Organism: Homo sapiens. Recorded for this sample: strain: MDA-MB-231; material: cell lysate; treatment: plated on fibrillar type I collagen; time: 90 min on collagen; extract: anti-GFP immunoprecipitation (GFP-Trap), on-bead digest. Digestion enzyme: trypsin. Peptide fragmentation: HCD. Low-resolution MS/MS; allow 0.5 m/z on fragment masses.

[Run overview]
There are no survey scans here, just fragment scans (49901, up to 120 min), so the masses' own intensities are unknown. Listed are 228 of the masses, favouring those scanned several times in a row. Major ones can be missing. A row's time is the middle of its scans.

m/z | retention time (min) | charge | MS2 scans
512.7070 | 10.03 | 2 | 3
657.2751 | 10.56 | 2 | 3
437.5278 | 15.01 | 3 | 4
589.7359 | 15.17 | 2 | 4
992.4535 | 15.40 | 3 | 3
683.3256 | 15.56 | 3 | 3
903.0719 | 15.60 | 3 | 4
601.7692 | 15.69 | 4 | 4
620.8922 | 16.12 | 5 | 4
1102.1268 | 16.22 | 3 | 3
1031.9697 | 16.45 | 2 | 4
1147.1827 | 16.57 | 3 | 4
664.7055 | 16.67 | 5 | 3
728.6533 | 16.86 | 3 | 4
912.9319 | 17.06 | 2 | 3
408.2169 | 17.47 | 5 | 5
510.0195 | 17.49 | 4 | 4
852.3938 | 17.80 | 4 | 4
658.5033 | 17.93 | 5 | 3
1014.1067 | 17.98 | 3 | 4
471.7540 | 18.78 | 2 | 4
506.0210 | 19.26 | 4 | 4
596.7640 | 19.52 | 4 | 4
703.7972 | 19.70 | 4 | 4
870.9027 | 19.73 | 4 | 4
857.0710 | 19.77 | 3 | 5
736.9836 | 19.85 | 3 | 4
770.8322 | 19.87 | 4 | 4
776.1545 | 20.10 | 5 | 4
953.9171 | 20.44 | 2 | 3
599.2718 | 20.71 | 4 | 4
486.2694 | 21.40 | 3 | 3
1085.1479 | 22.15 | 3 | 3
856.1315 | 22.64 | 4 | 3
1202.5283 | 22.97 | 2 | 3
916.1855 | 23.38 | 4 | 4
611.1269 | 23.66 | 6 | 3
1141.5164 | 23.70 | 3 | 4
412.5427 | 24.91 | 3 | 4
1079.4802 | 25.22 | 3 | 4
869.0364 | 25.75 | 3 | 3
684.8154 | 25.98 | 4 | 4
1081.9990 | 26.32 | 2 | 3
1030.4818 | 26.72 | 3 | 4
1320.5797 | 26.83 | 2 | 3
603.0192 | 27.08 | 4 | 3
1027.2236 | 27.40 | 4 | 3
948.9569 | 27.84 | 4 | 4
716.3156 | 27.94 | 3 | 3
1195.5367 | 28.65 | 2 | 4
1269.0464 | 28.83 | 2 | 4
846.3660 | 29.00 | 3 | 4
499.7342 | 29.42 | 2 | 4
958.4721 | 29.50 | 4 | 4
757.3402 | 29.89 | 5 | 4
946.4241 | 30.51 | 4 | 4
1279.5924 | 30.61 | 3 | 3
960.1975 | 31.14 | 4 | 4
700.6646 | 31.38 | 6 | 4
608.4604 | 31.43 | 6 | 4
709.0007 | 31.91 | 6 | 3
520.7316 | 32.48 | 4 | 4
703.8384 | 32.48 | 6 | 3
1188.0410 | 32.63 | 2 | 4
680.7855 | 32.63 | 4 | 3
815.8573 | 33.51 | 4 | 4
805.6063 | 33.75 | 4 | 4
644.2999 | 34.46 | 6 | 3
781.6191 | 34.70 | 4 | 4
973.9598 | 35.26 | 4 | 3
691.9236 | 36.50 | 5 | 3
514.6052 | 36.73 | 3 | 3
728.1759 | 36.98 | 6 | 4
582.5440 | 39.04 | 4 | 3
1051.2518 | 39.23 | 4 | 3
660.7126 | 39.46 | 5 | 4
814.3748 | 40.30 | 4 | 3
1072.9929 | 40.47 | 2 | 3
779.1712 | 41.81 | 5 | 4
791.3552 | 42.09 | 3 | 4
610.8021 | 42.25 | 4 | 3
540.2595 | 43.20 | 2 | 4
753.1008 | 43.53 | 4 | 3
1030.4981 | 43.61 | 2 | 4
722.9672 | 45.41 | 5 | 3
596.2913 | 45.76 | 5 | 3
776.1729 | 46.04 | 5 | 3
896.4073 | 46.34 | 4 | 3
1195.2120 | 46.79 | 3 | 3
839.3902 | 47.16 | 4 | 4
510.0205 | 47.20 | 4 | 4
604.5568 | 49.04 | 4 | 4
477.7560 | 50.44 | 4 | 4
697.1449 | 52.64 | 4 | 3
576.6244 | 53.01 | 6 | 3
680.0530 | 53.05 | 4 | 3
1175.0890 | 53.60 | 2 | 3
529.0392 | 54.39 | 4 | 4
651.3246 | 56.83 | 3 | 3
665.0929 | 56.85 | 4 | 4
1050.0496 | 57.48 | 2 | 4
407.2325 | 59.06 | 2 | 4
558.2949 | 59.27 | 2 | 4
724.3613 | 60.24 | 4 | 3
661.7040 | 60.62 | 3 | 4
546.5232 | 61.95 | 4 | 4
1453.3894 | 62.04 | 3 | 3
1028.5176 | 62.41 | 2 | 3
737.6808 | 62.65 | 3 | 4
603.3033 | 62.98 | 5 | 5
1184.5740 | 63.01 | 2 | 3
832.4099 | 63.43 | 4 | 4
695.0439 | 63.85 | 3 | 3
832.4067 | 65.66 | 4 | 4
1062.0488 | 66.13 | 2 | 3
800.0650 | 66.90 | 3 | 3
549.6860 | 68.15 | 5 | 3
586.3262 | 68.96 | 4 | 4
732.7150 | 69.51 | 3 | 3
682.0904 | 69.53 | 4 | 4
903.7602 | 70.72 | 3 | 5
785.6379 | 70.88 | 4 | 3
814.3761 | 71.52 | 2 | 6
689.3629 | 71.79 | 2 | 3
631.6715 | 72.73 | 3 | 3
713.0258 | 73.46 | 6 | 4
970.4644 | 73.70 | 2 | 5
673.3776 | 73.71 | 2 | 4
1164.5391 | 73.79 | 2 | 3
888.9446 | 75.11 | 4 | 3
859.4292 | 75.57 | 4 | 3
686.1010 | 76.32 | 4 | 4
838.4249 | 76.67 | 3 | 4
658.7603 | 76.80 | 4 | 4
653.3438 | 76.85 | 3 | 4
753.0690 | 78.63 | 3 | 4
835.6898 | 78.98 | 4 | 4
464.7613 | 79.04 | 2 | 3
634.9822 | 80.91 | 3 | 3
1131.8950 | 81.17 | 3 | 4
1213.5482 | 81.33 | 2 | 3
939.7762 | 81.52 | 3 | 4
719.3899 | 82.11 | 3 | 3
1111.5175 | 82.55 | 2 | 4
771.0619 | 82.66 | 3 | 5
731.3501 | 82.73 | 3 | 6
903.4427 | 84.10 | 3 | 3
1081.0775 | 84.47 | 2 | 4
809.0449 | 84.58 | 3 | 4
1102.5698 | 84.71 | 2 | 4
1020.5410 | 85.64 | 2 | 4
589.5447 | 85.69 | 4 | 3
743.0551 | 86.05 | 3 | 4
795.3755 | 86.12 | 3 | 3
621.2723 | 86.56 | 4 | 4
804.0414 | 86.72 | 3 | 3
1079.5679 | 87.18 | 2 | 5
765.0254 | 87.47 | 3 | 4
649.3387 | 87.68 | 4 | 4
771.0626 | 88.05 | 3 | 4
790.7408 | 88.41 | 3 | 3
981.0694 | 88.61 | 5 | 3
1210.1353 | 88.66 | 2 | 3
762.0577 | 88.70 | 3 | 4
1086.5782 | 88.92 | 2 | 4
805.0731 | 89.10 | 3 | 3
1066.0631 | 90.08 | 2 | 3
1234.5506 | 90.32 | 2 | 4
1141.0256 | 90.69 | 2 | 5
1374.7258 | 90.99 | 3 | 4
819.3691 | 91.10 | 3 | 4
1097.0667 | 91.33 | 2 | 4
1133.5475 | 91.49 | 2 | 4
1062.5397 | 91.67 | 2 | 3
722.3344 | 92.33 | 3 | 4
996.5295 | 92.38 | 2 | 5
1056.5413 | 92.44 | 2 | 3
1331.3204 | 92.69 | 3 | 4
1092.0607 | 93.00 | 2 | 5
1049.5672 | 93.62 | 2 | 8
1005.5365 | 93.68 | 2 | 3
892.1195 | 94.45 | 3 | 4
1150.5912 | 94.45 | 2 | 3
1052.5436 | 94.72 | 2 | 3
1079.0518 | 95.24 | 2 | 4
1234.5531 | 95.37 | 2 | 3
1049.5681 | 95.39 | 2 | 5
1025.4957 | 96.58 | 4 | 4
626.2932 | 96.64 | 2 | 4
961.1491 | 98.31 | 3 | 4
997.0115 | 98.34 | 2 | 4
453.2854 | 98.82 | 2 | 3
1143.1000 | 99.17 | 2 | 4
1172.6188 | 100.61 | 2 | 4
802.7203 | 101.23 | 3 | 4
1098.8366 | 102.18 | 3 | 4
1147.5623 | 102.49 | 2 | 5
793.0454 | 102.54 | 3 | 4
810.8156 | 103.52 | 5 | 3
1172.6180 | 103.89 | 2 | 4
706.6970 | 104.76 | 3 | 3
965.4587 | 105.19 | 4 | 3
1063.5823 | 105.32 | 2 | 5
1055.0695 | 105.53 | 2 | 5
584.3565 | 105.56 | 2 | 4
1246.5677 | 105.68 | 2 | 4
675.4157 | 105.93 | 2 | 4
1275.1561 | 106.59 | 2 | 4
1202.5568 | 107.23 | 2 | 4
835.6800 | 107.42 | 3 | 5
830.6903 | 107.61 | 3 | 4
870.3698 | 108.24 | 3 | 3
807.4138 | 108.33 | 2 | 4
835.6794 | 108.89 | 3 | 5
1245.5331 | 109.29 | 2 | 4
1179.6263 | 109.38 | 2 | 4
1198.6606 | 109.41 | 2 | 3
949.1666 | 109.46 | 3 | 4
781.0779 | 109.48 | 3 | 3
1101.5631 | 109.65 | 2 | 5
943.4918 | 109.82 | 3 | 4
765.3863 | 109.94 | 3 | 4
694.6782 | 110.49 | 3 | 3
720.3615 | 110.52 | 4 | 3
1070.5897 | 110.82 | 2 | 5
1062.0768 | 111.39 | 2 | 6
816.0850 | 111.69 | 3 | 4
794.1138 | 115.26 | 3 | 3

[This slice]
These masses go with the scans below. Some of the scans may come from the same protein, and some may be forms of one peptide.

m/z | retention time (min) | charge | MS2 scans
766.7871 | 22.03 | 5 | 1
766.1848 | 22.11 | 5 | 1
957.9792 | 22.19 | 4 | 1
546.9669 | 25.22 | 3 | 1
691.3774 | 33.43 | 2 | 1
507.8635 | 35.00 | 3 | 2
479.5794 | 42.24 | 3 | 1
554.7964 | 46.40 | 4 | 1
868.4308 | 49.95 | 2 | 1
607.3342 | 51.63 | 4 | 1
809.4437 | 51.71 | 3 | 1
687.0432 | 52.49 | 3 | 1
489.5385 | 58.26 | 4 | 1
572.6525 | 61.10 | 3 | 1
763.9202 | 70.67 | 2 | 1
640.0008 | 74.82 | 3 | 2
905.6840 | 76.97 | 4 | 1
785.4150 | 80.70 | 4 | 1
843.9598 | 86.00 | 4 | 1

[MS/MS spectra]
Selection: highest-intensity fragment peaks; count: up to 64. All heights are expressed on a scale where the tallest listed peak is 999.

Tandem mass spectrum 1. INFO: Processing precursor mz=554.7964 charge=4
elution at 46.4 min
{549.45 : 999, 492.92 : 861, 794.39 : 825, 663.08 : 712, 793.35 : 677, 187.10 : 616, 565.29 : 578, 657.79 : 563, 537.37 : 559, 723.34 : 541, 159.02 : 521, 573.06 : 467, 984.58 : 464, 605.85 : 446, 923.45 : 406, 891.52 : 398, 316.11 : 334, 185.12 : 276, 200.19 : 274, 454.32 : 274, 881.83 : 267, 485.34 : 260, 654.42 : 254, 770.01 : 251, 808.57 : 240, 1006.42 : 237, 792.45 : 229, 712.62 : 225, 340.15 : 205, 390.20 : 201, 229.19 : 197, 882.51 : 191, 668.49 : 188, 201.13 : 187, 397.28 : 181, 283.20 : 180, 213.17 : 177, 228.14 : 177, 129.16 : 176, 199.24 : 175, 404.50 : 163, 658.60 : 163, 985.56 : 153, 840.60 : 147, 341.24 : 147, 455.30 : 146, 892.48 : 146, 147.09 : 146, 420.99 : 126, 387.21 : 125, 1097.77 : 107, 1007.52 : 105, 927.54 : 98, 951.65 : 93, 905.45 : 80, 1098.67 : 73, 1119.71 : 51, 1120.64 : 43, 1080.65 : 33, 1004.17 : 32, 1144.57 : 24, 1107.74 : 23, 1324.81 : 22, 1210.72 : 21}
Putative peptide: DHSPQLDVNLLGSSVIHKEK (99%)
Assignments: y1-H2O 129.16, y1 147.09, b5²⁺ 283.20, b3 340.15, y3-NH3 387.21, b7²⁺ 397.28, y11³⁺ or y3 404.50, y7²⁺ 420.99, y9²⁺ 492.92, y10²⁺ 549.45, b5 565.29, y11²⁺ 605.85, y5 654.42, y12²⁺ 663.08, y13²⁺ 712.62, b14-H2O²⁺ 723.34, y14²⁺ 770.01, b7 793.35, y7 840.60, y8 927.54, y9 984.58, y9 isotope 985.56, b9 1006.42, b9 isotope 1007.52, y10-NH3 1080.65, y10 1097.77, y10 isotope 1098.67, b10 1119.71, b10 isotope 1120.64, y11 1210.72, y12 1324.81

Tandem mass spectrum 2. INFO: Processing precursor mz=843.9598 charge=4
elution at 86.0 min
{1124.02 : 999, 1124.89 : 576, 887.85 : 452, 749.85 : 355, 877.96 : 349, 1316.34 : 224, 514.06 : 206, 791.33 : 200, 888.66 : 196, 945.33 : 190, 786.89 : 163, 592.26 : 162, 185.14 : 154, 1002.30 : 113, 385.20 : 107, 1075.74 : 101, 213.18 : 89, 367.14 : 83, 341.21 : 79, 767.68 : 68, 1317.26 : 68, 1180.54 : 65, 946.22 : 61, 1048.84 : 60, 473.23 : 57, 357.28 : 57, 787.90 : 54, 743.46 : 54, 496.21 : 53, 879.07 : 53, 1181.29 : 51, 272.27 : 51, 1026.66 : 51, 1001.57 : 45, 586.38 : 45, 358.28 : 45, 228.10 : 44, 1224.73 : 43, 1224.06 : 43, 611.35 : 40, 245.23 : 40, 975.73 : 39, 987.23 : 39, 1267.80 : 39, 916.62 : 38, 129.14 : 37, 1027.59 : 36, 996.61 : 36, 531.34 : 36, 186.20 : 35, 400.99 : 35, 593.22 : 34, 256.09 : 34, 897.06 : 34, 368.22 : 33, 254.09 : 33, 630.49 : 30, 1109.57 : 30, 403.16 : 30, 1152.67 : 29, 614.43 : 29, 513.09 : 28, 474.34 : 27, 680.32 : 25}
Putative peptide: LVQN(+0.98)GTEPSSLPFLDPNARPLVPEVSIKTPR (45%) / LVQNGTEPSSLPFLDPN(+0.98)ARPLVPEVSIKTPR (35%)
Assignments (top candidate): a2 185.14, b2 213.18, y2-H2O 254.09, y2 272.27, b3 341.21, b5-NH3 496.21, y9²⁺ 514.06, y16³⁺ 592.26, b7 743.46, y20³⁺ 749.85, b15-H2O²⁺ 791.33, y24³⁺ 877.96, y16²⁺ 887.85, y17²⁺ 945.33, y18²⁺ 1001.57, y9 1026.66, y9 isotope 1027.59, b11-H2O 1109.57, y20²⁺ 1124.02, b12 1224.73

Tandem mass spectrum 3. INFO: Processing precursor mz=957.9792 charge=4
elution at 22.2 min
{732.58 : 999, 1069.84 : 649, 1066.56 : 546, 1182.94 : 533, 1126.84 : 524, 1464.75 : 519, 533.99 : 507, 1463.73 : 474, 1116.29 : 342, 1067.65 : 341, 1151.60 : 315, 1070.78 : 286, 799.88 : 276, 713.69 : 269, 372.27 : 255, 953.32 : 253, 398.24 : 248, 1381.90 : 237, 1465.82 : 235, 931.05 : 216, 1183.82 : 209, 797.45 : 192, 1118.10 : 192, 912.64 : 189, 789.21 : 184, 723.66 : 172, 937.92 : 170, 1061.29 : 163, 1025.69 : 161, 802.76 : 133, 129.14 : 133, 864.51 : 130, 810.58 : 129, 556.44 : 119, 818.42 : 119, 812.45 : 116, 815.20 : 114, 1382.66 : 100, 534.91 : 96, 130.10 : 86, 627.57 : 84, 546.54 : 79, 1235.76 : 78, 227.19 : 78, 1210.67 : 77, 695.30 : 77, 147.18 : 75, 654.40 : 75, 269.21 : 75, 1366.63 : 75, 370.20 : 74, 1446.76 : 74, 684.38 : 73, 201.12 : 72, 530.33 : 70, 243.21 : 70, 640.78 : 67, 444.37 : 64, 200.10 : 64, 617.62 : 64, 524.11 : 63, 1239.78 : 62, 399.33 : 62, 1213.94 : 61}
Putative peptide: VTINKQQNAESQGKAPEEQGLLPN(+0.98)GEPSQHSSAPQK with an M+1 precursor (35%) / VTINKQQNAESQGKAPEEQGLLPNGEPSQHSSAPQK with an M+2 precursor (30%) / VTINKQQNAESQGKAPEEQ(+0.98)GLLPNGEPSQHSSAPQK with an M+1 precursor (10%) / VTINKQQN(+0.98)AESQGKAPEEQGLLPNGEPSQHSSAPQK with an M+1 precursor (5%)
Assignments (top candidate): y1-H2O 129.14, y1 147.18, b2 201.12, y3 372.27, y5 530.33, y10²⁺ 533.99, b5 556.44, y6 617.62, b20³⁺ 713.69, b22³⁺ or y15²⁺ 789.21, b15²⁺ 799.88, b7 812.45, y8-H2O 864.51, b17²⁺ 912.64, prec-H2O⁴⁺ 953.32, b29³⁺ 1025.69, y10 1066.56, b20²⁺ 1069.84, y21²⁺ 1116.29, y22²⁺ 1151.60, b22²⁺ 1182.94, b26²⁺ 1381.90, y14-H2O 1446.76, y14 1464.75, y14 isotope 1465.82

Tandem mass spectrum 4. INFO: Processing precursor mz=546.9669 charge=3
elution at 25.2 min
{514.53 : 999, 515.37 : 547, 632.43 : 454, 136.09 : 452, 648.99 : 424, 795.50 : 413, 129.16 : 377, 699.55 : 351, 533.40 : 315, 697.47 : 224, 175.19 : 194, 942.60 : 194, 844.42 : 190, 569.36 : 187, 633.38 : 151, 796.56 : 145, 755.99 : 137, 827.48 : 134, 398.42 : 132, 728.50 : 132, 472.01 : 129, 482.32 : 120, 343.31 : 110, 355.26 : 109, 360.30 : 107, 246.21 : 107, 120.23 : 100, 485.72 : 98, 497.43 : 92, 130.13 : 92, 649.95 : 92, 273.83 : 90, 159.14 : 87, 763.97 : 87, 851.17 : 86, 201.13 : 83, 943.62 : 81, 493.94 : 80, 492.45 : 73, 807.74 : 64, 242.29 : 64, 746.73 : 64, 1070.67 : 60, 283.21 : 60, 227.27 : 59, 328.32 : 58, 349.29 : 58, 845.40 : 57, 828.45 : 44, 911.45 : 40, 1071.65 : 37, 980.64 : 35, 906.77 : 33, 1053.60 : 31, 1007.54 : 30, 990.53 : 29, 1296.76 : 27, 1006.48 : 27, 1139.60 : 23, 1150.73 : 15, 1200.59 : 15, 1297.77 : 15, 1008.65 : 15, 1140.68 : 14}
Putative peptide: KLTPEQFYVTREK (99%)
Assignments: immonium F 120.23, y1-H2O 129.16, immonium Y 136.09, b2 242.29, b3 343.31, b6²⁺ 349.29, y6²⁺ 398.42, y7²⁺ 472.01, y4 533.40, b5 569.36, y5 632.43, y5 isotope 633.38, y10²⁺ 648.99, b6 697.47, y11²⁺ 699.55, y12²⁺ 755.99, y6 795.50, y6 isotope 796.56, b7-NH3 827.48, b7-NH3 isotope 828.45, b7 844.42, b7 isotope 845.40, y7 942.60, y7 isotope 943.62, b8-NH3 990.53, b8 1007.54, b8 isotope 1008.65, y8-NH3 1053.60, y8 1070.67, y8 isotope 1071.65, y10 1296.76, y10 isotope 1297.77

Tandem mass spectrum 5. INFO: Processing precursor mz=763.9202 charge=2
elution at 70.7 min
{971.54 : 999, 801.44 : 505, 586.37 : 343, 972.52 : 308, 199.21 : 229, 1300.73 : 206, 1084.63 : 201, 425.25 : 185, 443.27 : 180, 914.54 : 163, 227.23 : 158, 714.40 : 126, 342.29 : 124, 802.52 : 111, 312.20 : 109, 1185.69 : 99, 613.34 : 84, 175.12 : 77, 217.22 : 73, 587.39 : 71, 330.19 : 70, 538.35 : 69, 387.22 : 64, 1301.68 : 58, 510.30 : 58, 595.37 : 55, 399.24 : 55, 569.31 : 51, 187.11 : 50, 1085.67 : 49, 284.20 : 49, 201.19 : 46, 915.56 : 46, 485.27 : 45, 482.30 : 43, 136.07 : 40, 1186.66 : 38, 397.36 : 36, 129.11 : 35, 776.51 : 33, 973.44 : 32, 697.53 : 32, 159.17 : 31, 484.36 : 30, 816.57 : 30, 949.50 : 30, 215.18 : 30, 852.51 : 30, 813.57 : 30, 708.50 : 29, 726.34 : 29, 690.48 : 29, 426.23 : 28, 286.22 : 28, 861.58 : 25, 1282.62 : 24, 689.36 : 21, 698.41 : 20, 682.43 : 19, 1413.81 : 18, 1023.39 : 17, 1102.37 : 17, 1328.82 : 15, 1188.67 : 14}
Putative peptide: LLDTIGISQPQWR (99%)
Assignments: immonium W 159.17, y1 175.12, a2 199.21, b2 227.23, b3 342.29, b4-H2O 425.25, b4 443.27, b5-H2O 538.35, y4-NH3 569.31, y4 586.37, y4 isotope 587.39, b6-H2O 595.37, b6 613.34, b7-H2O 708.50, y5 714.40, b7 726.34, y6 801.44, y6 isotope 802.52, b8 813.57, y7 914.54, y7 isotope 915.56, y8 971.54, y8 isotope 972.52, y9 1084.63, y9 isotope 1085.67, y10 1185.69, y10 isotope 1186.66, y11-H2O 1282.62, y11 1300.73, y11 isotope 1301.68, y12 1413.81

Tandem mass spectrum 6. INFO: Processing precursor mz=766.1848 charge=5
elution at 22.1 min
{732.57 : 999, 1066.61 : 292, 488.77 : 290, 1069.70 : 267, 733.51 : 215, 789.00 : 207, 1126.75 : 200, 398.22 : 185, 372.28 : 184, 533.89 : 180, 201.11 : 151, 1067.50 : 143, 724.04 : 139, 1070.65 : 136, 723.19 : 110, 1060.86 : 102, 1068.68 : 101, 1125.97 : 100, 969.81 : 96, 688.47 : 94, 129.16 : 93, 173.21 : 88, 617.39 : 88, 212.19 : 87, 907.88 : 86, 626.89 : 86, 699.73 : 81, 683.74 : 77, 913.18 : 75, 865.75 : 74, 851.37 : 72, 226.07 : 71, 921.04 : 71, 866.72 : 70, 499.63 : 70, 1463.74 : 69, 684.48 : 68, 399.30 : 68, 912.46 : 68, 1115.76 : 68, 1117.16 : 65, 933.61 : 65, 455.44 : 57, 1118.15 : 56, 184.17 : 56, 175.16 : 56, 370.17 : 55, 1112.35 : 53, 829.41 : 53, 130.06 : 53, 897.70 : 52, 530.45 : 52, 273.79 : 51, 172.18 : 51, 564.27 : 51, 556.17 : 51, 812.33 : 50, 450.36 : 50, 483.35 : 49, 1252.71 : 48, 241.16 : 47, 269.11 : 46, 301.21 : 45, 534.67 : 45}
Putative peptide: VTINKQQNAESQGKAPEEQGLLPNGEPSQHSSAPQK (99%)
Assignments: y1-H2O 129.16, a2 173.21, b2 201.11, y3 372.28, y5 530.45, y10²⁺ 533.89, y6 617.39, y12²⁺ 626.89, b6 684.48, b13²⁺ 699.73, y14²⁺ 732.57, y15²⁺ or b22³⁺ 789.00, b17²⁺ 912.46, b20-H2O²⁺ 1060.86, y10 1066.61, y10 isotope 1067.50, b20²⁺ 1069.70, y21²⁺ 1115.76, b21-H2O²⁺ 1117.16, b21²⁺ 1125.97, y12 1252.71, y14 1463.74

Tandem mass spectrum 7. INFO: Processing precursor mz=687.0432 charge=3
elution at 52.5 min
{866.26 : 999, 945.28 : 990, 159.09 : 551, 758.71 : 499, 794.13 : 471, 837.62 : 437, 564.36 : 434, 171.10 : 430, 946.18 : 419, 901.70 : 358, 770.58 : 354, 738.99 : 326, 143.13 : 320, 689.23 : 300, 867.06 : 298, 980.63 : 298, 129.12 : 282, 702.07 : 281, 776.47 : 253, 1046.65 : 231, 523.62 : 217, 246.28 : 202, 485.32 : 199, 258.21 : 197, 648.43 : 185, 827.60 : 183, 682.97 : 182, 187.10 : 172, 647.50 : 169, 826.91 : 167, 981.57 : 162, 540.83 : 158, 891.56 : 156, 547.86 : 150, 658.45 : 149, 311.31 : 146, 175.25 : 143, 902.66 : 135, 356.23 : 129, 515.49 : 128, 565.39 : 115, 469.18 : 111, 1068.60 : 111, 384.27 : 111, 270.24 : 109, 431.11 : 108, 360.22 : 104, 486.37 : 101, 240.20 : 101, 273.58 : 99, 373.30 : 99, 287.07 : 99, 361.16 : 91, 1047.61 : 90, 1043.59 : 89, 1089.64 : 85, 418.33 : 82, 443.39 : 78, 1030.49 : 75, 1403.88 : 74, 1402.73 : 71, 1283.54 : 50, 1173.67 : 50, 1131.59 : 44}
Putative peptide: VASAGSAISNASGERLSQLLK (99%)
Assignments: y1-H2O 129.12, a2 143.13, b2 171.10, y3²⁺ 187.10, b3-H2O 240.20, b3 258.21, b4-H2O 311.31, y3-NH3 356.23, y3 373.30, y12²⁺ 658.45, y13²⁺ 702.07, y14²⁺ 758.71, y15²⁺ 794.13, y16²⁺ 837.62, y17²⁺ 866.26, b19-H2O²⁺ 891.56, y18²⁺ 901.70, y19²⁺ 945.28, y20²⁺ 980.63, y9 1043.59, y13 1402.73, y13 isotope 1403.88

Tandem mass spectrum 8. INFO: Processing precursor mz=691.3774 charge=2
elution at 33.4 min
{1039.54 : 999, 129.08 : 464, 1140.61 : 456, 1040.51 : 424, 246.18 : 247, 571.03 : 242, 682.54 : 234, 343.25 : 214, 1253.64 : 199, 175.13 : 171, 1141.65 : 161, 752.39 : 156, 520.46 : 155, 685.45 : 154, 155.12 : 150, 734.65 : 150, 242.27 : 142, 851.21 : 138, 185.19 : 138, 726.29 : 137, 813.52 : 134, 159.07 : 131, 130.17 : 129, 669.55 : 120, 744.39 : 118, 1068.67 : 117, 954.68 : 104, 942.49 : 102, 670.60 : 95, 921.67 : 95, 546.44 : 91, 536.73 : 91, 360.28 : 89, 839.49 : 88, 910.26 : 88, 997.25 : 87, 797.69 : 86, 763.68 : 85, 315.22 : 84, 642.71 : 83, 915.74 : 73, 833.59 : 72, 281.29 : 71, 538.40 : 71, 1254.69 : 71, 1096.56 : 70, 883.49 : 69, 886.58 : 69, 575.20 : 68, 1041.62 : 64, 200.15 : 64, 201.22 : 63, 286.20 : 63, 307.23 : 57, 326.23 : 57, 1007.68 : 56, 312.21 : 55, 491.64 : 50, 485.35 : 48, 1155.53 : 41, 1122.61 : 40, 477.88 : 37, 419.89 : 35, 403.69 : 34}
Compared with scan 4, the neutral mass is about 257.14 Da lighter. Shared peaks include scan 4's b2, b3 and b8. Shifted by that mass, divided by the ion's charge: scan 4's y6 to 538.40 (y4 here), y7 to 685.45 (y5 here), y8 to 813.52 (y6 here), y10 to 1039.54 (y8 here), y10²⁺ to 520.46 (y8²⁺ here).
Putative peptide: KLTPEQFYVTR (99%)
Assignments: y1 175.13, b2 242.27, a3 315.22, b3-NH3 326.23, b3 343.25, y8²⁺ 520.46, y4 538.40, y9²⁺ 571.03, prec-H2O²⁺ 682.54, y5 685.45, y6 813.52, y7 942.49, b8 1007.68, y8 1039.54, y8 isotope 1040.51, y9-H2O 1122.61, y9 1140.61, y9 isotope 1141.65, y10 1253.64, y10 isotope 1254.69

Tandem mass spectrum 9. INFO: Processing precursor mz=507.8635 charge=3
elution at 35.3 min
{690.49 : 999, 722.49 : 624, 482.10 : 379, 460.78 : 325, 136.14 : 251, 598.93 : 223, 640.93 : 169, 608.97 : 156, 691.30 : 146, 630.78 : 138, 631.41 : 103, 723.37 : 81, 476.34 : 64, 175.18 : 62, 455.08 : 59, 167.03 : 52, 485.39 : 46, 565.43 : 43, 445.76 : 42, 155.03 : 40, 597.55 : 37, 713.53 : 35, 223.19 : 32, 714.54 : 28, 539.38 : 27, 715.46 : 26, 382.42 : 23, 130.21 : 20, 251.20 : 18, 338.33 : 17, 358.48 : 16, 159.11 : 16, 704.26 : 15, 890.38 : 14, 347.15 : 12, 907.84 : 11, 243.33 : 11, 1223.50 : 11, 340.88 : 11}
Putative peptide: none found

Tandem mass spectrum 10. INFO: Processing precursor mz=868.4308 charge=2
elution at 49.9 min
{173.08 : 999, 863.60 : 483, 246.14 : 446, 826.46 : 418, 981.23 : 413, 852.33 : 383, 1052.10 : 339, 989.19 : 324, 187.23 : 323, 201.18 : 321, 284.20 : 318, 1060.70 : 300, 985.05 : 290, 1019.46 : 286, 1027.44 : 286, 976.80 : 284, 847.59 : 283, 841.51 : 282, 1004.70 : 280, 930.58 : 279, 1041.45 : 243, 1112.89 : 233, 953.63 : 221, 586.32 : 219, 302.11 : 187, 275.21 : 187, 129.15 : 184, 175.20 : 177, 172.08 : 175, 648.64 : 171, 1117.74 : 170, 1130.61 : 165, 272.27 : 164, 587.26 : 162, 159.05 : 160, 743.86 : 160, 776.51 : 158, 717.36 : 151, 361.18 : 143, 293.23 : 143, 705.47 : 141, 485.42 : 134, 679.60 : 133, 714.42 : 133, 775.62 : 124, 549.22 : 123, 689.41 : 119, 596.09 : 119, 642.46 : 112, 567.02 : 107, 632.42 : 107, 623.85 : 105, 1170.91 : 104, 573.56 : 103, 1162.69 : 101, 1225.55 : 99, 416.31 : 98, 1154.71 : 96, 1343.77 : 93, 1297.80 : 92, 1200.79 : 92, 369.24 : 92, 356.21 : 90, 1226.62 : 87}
Putative peptide: unknown

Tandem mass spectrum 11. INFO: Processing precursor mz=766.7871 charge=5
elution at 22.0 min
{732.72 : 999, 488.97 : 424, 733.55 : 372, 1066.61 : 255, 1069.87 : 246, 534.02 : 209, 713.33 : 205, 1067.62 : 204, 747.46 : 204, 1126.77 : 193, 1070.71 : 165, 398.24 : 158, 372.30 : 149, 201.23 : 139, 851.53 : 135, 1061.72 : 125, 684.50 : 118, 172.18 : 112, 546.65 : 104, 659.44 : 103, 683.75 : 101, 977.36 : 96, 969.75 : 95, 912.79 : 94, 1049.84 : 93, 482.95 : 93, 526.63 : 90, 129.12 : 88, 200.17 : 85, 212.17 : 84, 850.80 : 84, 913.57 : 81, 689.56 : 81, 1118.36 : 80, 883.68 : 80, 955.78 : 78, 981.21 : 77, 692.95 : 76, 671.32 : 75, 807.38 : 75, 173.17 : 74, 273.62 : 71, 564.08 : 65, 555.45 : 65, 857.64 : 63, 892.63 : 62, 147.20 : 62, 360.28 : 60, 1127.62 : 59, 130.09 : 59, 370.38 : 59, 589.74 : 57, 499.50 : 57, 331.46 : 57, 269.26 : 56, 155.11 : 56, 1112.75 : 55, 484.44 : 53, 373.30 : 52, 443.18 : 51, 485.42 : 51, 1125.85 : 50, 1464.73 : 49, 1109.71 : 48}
Putative peptide: VTINKQQNAESQGKAPEEQGLLPNGEPSQHSSAPQK with an M+3 precursor (75%) / VTINKQQNAESQGKAPEEQGLLPN(+0.98)GEPSQHSSAPQK with an M+2 precursor (15%)
Assignments (top candidate): y1 147.20, b2 201.23, y3 372.30, y3 isotope 373.30, b9²⁺ 499.50, y10²⁺ 534.02, b10²⁺ 564.08, b6 684.50, y14²⁺ 732.72, b17²⁺ 912.79, y9 or a9 969.75, b18²⁺ 977.36, y10 1066.61, y10 isotope 1067.62, b20²⁺ 1069.87, b10-NH3 1109.71, b10 1126.77, b10 isotope 1127.62

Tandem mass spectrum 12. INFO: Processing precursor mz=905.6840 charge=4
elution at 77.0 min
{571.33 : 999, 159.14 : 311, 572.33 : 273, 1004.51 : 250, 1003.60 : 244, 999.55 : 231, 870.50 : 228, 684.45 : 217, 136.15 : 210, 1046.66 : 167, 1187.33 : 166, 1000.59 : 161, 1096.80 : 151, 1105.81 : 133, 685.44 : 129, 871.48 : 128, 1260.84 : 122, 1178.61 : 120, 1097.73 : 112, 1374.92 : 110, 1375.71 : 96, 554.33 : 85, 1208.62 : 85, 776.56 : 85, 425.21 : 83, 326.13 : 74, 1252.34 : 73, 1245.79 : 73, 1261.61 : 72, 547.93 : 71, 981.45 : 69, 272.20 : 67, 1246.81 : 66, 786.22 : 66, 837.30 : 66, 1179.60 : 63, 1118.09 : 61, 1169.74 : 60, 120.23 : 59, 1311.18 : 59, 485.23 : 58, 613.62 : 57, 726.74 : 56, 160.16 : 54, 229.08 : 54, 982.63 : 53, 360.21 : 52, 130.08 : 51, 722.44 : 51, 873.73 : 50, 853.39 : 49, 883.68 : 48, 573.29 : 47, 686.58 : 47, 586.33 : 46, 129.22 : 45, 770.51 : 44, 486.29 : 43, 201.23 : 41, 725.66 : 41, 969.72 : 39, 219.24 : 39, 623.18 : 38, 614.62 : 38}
Putative peptide: MSM(+15.99)KEVDEQMLNVQNKNSSYFVEWIPNNVK with an M+2 precursor (85%) / M(+15.99)SMKEVDEQMLNVQNKNSSYFVEWIPNNVK with an M+2 precursor (10%)
Assignments (top candidate): immonium F 120.23, y1-H2O 129.22, y1-NH3 130.08, immonium Y 136.15, immonium W 159.14, b2-H2O 201.23, b2 219.24, y3 360.21, b9²⁺ 547.93, y5-NH3 554.33, y5 571.33, y5 isotope 572.33, b5 623.18, y6 684.45, b6 722.44, b13²⁺ 776.56, b7 837.30, y7-NH3 853.39, y7 870.50, y7 isotope 871.48, y8-H2O 981.45, y8-H2O isotope 982.63, y8 999.55, y8 isotope 1000.59, b19-H2O²⁺ 1096.80, b19²⁺ 1105.81, b20²⁺ 1187.33, b10-NH3 1208.62, y10 1245.79, y10 isotope 1246.81, b21²⁺ 1260.84, b23²⁺ 1374.92

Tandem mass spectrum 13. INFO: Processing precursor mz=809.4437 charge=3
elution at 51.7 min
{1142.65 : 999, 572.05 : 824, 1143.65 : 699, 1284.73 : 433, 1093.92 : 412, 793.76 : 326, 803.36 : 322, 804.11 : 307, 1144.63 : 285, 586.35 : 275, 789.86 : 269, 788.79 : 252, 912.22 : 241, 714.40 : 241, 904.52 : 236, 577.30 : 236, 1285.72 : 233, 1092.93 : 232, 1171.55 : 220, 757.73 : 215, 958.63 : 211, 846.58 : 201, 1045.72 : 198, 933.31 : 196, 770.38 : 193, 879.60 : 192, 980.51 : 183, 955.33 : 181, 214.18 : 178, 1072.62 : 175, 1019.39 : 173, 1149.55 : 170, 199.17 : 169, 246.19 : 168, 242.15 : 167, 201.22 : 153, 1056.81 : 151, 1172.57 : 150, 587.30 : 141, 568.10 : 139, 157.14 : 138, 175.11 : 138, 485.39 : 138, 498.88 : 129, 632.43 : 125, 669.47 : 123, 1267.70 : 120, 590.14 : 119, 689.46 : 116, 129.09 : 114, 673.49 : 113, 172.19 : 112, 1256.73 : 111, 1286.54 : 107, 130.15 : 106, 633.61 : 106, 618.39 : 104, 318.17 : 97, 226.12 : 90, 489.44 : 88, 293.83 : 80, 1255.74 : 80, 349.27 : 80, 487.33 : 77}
Putative peptide: QLSSSGRPTASVIPSGVEWIKAR (99%)
Assignments: y1-H2O 157.14, y1 175.11, a2 214.18, b2 242.15, y2 246.19, y4 487.33, y10²⁺ 572.05, b12-H2O²⁺ 577.30, b12²⁺ 586.35, y5 673.49, prec-H2O³⁺ 803.36, y8 958.63, y9 1045.72, b11 1072.62, y10 1142.65, y10 isotope 1143.65, y22²⁺ 1149.55, b12 1171.55, b12 isotope 1172.57, y11 1255.74, b13 1284.73, b13 isotope 1285.72

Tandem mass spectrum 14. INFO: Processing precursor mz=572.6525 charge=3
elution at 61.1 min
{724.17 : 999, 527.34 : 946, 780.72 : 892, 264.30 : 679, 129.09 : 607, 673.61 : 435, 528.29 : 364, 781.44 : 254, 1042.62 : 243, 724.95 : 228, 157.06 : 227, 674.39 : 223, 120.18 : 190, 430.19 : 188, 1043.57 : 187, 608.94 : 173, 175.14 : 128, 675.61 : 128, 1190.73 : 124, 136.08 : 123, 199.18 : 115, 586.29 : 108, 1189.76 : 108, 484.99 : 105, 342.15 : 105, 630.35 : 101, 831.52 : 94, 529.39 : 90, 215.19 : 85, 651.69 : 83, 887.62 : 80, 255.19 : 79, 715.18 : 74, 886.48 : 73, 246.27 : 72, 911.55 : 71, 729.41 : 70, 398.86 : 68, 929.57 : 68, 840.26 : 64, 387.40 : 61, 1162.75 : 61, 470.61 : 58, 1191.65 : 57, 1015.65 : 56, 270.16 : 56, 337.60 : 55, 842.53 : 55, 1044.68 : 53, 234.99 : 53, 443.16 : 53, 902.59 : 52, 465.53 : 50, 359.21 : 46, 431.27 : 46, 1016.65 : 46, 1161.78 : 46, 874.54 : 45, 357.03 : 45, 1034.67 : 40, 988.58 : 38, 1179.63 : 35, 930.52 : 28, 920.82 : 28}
Putative peptide: GVLTSDRLSLFPASPR (99%)
Assignments: immonium F 120.18, a2 129.09, b2 157.06, y1 175.14, y2-NH3 255.19, y5²⁺ 264.30, b3 270.16, y3-NH3 342.15, y3 359.21, y4 430.19, y4 isotope 431.27, b9²⁺ 465.53, y5 527.34, y5 isotope 528.29, b11-H2O²⁺ 586.29, y11²⁺ 630.35, y12²⁺ 673.61, y6 674.39, y13²⁺ 724.17, b7 729.41, y14²⁺ 780.72, b8 842.53, y8 874.54, b9-H2O 911.55, b9 929.57, b9 isotope 930.52, b10 1042.62, b10 isotope 1043.57, b11 1189.76

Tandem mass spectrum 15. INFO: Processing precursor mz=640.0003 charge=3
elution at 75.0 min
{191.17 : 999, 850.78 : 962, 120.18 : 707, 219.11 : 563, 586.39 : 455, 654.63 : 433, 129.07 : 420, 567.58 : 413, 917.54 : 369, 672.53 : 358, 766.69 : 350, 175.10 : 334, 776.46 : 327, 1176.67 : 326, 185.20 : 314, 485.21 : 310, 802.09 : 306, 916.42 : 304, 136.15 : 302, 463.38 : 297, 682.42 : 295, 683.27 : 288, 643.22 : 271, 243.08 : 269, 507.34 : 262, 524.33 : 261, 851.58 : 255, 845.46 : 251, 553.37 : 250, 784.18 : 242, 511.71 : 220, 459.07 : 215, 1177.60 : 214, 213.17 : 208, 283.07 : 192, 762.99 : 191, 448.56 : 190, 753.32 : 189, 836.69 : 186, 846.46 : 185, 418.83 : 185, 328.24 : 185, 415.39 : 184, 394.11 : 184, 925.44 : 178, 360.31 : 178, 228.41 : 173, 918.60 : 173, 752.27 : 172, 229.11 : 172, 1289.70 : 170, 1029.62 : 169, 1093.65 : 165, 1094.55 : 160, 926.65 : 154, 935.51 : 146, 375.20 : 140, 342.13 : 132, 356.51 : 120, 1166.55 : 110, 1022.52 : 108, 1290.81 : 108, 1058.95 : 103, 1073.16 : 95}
Putative peptide: AFPANGALFLAYEYSRK (99%)
Assignments: immonium F 120.18, y1-H2O 129.07, immonium Y 136.15, a2 191.17, b2 219.11, y7²⁺ 459.07, y4 553.37, y15³⁺ 567.58, y5 682.42, y13²⁺ 766.69, y14²⁺ 802.09, y6 845.46, y15²⁺ 850.78, y7 916.42, y8 1029.62, y9 1176.67, y9 isotope 1177.60, y10 1289.70, y10 isotope 1290.81

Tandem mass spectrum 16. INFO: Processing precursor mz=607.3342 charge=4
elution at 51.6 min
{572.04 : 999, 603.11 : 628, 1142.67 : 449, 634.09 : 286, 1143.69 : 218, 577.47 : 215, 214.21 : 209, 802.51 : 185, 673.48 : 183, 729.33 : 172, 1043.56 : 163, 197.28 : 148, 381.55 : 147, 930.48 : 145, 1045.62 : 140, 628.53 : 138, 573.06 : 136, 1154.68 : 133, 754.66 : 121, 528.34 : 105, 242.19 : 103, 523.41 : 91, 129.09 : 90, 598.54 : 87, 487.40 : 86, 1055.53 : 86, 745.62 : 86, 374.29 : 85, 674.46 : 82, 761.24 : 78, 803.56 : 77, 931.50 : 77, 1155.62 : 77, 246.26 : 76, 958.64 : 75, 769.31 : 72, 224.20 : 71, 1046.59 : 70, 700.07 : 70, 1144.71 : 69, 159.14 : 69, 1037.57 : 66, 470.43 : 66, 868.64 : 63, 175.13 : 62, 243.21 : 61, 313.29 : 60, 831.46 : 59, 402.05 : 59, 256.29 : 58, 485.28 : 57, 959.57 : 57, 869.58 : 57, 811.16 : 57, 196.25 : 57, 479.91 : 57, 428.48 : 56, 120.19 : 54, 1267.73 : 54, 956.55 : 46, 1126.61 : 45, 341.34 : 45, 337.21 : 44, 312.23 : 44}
The same neutral mass as scan 13, at another charge and at about the same time. Recurring here: scan 13's y1, y2, y4, y5, y8, y9, y10 and y10²⁺.
Putative peptide: QLSSSGRPTASVIPSGVEWIKAR (99%)
Assignments: immonium W 159.14, y1 175.13, a2 214.21, b2-H2O 224.20, b2 242.19, y2 246.26, b3-NH3 312.23, y5²⁺ 337.21, y3 374.29, y4-NH3 470.43, y8²⁺ 479.91, b5-H2O 485.28, y4 487.40, y9²⁺ 523.41, y10²⁺ 572.04, b12-H2O²⁺ 577.47, prec-H2O⁴⁺ 603.11, y11²⁺ 628.53, b13-H2O²⁺ 634.09, y5 673.48, y5 isotope 674.46, y21³⁺ 729.33, b16-H2O²⁺ 754.66, y6 802.51, y6 isotope 803.56, b18-H2O²⁺ 868.64, y8 958.64, y8 isotope 959.57, y9 1045.62, y9 isotope 1046.59, b11-NH3 1055.53, b22²⁺ 1126.61, y10 1142.67, y10 isotope 1143.69, b13-NH3 1267.73

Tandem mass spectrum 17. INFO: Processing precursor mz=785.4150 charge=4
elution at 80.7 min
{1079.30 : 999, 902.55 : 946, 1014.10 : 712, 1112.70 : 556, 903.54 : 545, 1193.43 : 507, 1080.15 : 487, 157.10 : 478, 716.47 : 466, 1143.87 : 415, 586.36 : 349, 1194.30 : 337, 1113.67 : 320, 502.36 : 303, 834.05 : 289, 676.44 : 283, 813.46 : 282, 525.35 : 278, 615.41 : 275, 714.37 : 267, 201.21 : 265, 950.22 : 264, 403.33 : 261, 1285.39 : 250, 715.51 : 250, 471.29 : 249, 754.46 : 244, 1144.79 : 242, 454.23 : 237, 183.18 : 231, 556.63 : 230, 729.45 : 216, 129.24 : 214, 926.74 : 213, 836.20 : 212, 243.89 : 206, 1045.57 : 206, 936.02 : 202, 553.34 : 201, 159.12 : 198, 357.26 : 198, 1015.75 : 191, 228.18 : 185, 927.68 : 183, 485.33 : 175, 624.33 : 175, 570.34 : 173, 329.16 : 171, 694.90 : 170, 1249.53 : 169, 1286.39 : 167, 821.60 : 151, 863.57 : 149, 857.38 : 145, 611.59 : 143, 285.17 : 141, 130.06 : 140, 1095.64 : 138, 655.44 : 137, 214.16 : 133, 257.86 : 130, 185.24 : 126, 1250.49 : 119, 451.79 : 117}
Putative peptide: VGAENVAIVEPSERHFYQPIWTLVGAGAK (99%)
Assignments: b2 157.10, immonium W 159.12, b3 228.18, y4-NH3 or a4 329.16, b4 357.26, y5 403.33, y9²⁺ 451.79, b5-NH3 454.23, b5 471.29, y6-NH3 485.33, y6 502.36, b6-NH3 553.34, b6 570.34, y7 615.41, b7-NH3 624.33, y8 716.47, b8 754.46, y23³⁺ 857.38, y9 902.55, y9 isotope 903.54, b17²⁺ 950.22, b18²⁺ or y28³⁺ 1014.10, y10 1015.75, y19²⁺ 1079.30, y11-NH3 1095.64, y11 1112.70, y11 isotope 1113.67, y20²⁺ 1143.87, y21²⁺ 1193.43, y23²⁺ 1285.39

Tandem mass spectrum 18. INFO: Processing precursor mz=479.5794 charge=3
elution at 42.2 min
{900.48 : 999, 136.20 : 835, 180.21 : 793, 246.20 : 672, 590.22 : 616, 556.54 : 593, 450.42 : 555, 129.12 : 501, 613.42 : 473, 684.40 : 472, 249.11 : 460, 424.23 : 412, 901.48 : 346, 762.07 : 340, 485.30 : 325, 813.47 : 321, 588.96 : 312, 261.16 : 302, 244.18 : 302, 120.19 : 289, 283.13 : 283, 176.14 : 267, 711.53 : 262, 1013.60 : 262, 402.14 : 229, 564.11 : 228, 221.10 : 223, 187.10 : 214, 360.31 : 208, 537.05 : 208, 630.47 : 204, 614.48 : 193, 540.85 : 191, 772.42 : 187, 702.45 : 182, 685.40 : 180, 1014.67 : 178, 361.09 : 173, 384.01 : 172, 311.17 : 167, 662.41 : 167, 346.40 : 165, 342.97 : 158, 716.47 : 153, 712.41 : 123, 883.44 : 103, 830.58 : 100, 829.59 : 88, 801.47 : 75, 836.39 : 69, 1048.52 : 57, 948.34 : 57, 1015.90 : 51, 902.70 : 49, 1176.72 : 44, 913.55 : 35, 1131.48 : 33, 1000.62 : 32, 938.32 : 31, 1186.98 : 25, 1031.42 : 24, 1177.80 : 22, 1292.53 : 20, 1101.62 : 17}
Putative peptide: IM(+15.99)YLSEAYFRK (99%)
Assignments: immonium F 120.19, y1-H2O 129.12, immonium Y 136.20, b2 261.16, y5²⁺ 342.97, b3 424.23, y3 450.42, b8-H2O²⁺ 485.30, y9²⁺ 588.96, y4 613.42, y4 isotope 614.48, y10²⁺ 662.41, y5 684.40, y5 isotope 685.40, y6 813.47, y7-NH3 883.44, y7 900.48, y7 isotope 901.48, y8 1013.60, y8 isotope 1014.67, y9 1176.72, y9 isotope 1177.80

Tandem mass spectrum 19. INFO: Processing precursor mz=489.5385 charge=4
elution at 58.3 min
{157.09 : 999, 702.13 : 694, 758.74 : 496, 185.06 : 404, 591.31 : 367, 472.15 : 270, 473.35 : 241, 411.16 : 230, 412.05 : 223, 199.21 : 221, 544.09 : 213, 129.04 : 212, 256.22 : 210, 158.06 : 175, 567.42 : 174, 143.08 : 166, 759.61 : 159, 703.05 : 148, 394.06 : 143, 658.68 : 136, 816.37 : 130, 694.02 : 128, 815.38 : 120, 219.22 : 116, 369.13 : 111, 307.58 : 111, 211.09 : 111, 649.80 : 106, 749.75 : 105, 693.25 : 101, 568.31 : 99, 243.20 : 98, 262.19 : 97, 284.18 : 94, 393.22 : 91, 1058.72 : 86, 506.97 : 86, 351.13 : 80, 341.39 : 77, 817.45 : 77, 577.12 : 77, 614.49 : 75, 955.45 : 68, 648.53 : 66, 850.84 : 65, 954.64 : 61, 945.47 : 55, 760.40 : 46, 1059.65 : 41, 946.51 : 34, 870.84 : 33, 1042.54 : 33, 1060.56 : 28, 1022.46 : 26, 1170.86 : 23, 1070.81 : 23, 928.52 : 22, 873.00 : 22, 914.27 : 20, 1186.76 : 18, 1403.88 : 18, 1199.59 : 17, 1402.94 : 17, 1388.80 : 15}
Putative peptide: AIAALISEKLETLRNQGK (99%)
Assignments: y1-H2O 129.04, a2 157.09, b2 185.06, b3 256.22, y15³⁺ 567.42, y16³⁺ 591.31, y11-NH3²⁺ or y11-H2O²⁺ 649.80, y11²⁺ 658.68, y12²⁺ 702.13, y13²⁺ 758.74, y14²⁺ 815.38, y7 816.37, y7 isotope 817.45, y15²⁺ 850.84, y8-NH3 928.52, y8 945.47, y8 isotope 946.51, y9 1058.72, y9 isotope 1059.65, y10 1186.76

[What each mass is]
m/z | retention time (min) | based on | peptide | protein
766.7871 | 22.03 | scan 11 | VTINKQQNAESQGKAPEEQGLLPNGEPSQHSSAPQK with an M+3 precursor (uncertain) | AFAP1L2
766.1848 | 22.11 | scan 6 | VTINKQQNAESQGKAPEEQGLLPNGEPSQHSSAPQK | AFAP1L2
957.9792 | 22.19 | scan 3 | VTINKQQNAESQGKAPEEQGLLPN(+0.98)GEPSQHSSAPQK with an M+1 precursor (uncertain) | AFAP1L2
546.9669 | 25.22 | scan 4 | KLTPEQFYVTREK | MSRB2
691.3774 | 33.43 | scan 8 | KLTPEQFYVTR | MSRB2
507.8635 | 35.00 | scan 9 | unknown | -
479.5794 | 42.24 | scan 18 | IM(+15.99)YLSEAYFRK | SQOR
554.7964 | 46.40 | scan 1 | DHSPQLDVNLLGSSVIHKEK | AFAP1L2
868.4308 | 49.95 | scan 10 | unknown | -
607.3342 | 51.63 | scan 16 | QLSSSGRPTASVIPSGVEWIKAR | SQOR
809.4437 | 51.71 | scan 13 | QLSSSGRPTASVIPSGVEWIKAR | SQOR
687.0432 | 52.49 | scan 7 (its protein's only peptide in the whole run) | VASAGSAISNASGERLSQLLK | MIB1 (rests on one peptide)
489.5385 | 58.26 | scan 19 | AIAALISEKLETLRNQGK | DNAJC10
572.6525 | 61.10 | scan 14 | GVLTSDRLSLFPASPR | PHLDA2
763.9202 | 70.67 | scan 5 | LLDTIGISQPQWR | CAD
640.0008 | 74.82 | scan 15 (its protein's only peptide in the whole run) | AFPANGALFLAYEYSRK | SLC25A15 (rests on one peptide)
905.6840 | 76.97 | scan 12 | MSM(+15.99)KEVDEQMLNVQNKNSSYFVEWIPNNVK with an M+2 precursor (site uncertain) | TUBB (or a close relative)
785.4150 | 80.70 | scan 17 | VGAENVAIVEPSERHFYQPIWTLVGAGAK | SQOR
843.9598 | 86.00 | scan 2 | LVQN(+0.98)GTEPSSLPFLDPNARPLVPEVSIKTPR (site uncertain) | CAD

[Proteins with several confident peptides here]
- Scans 1, 3, 6 and 11: 2 peptides of Actin filament-associated protein 1-like 2 (AFAP1L2, Q8N4X5). These scans cover residues 60-95 and 211-230 of its 818 residues.
- Scans 2 and 5: 2 peptides of Multifunctional protein CAD (CAD, P27708). These scans cover residues 138-168 and 1054-1066 of its 2225 residues.
- Scans 4 and 8: 2 peptides of Methionine-R-sulfoxide reductase B2, mitochondrial (MSRB2, Q9Y3D2). These scans cover residues 57-69 of its 182 residues.
- Scans 13, 16, 17 and 18: 3 peptides of Sulfide:quinone oxidoreductase, mitochondrial (SQOR, Q9Y6N5). These scans cover residues 66-117 and 208-218 of its 450 residues.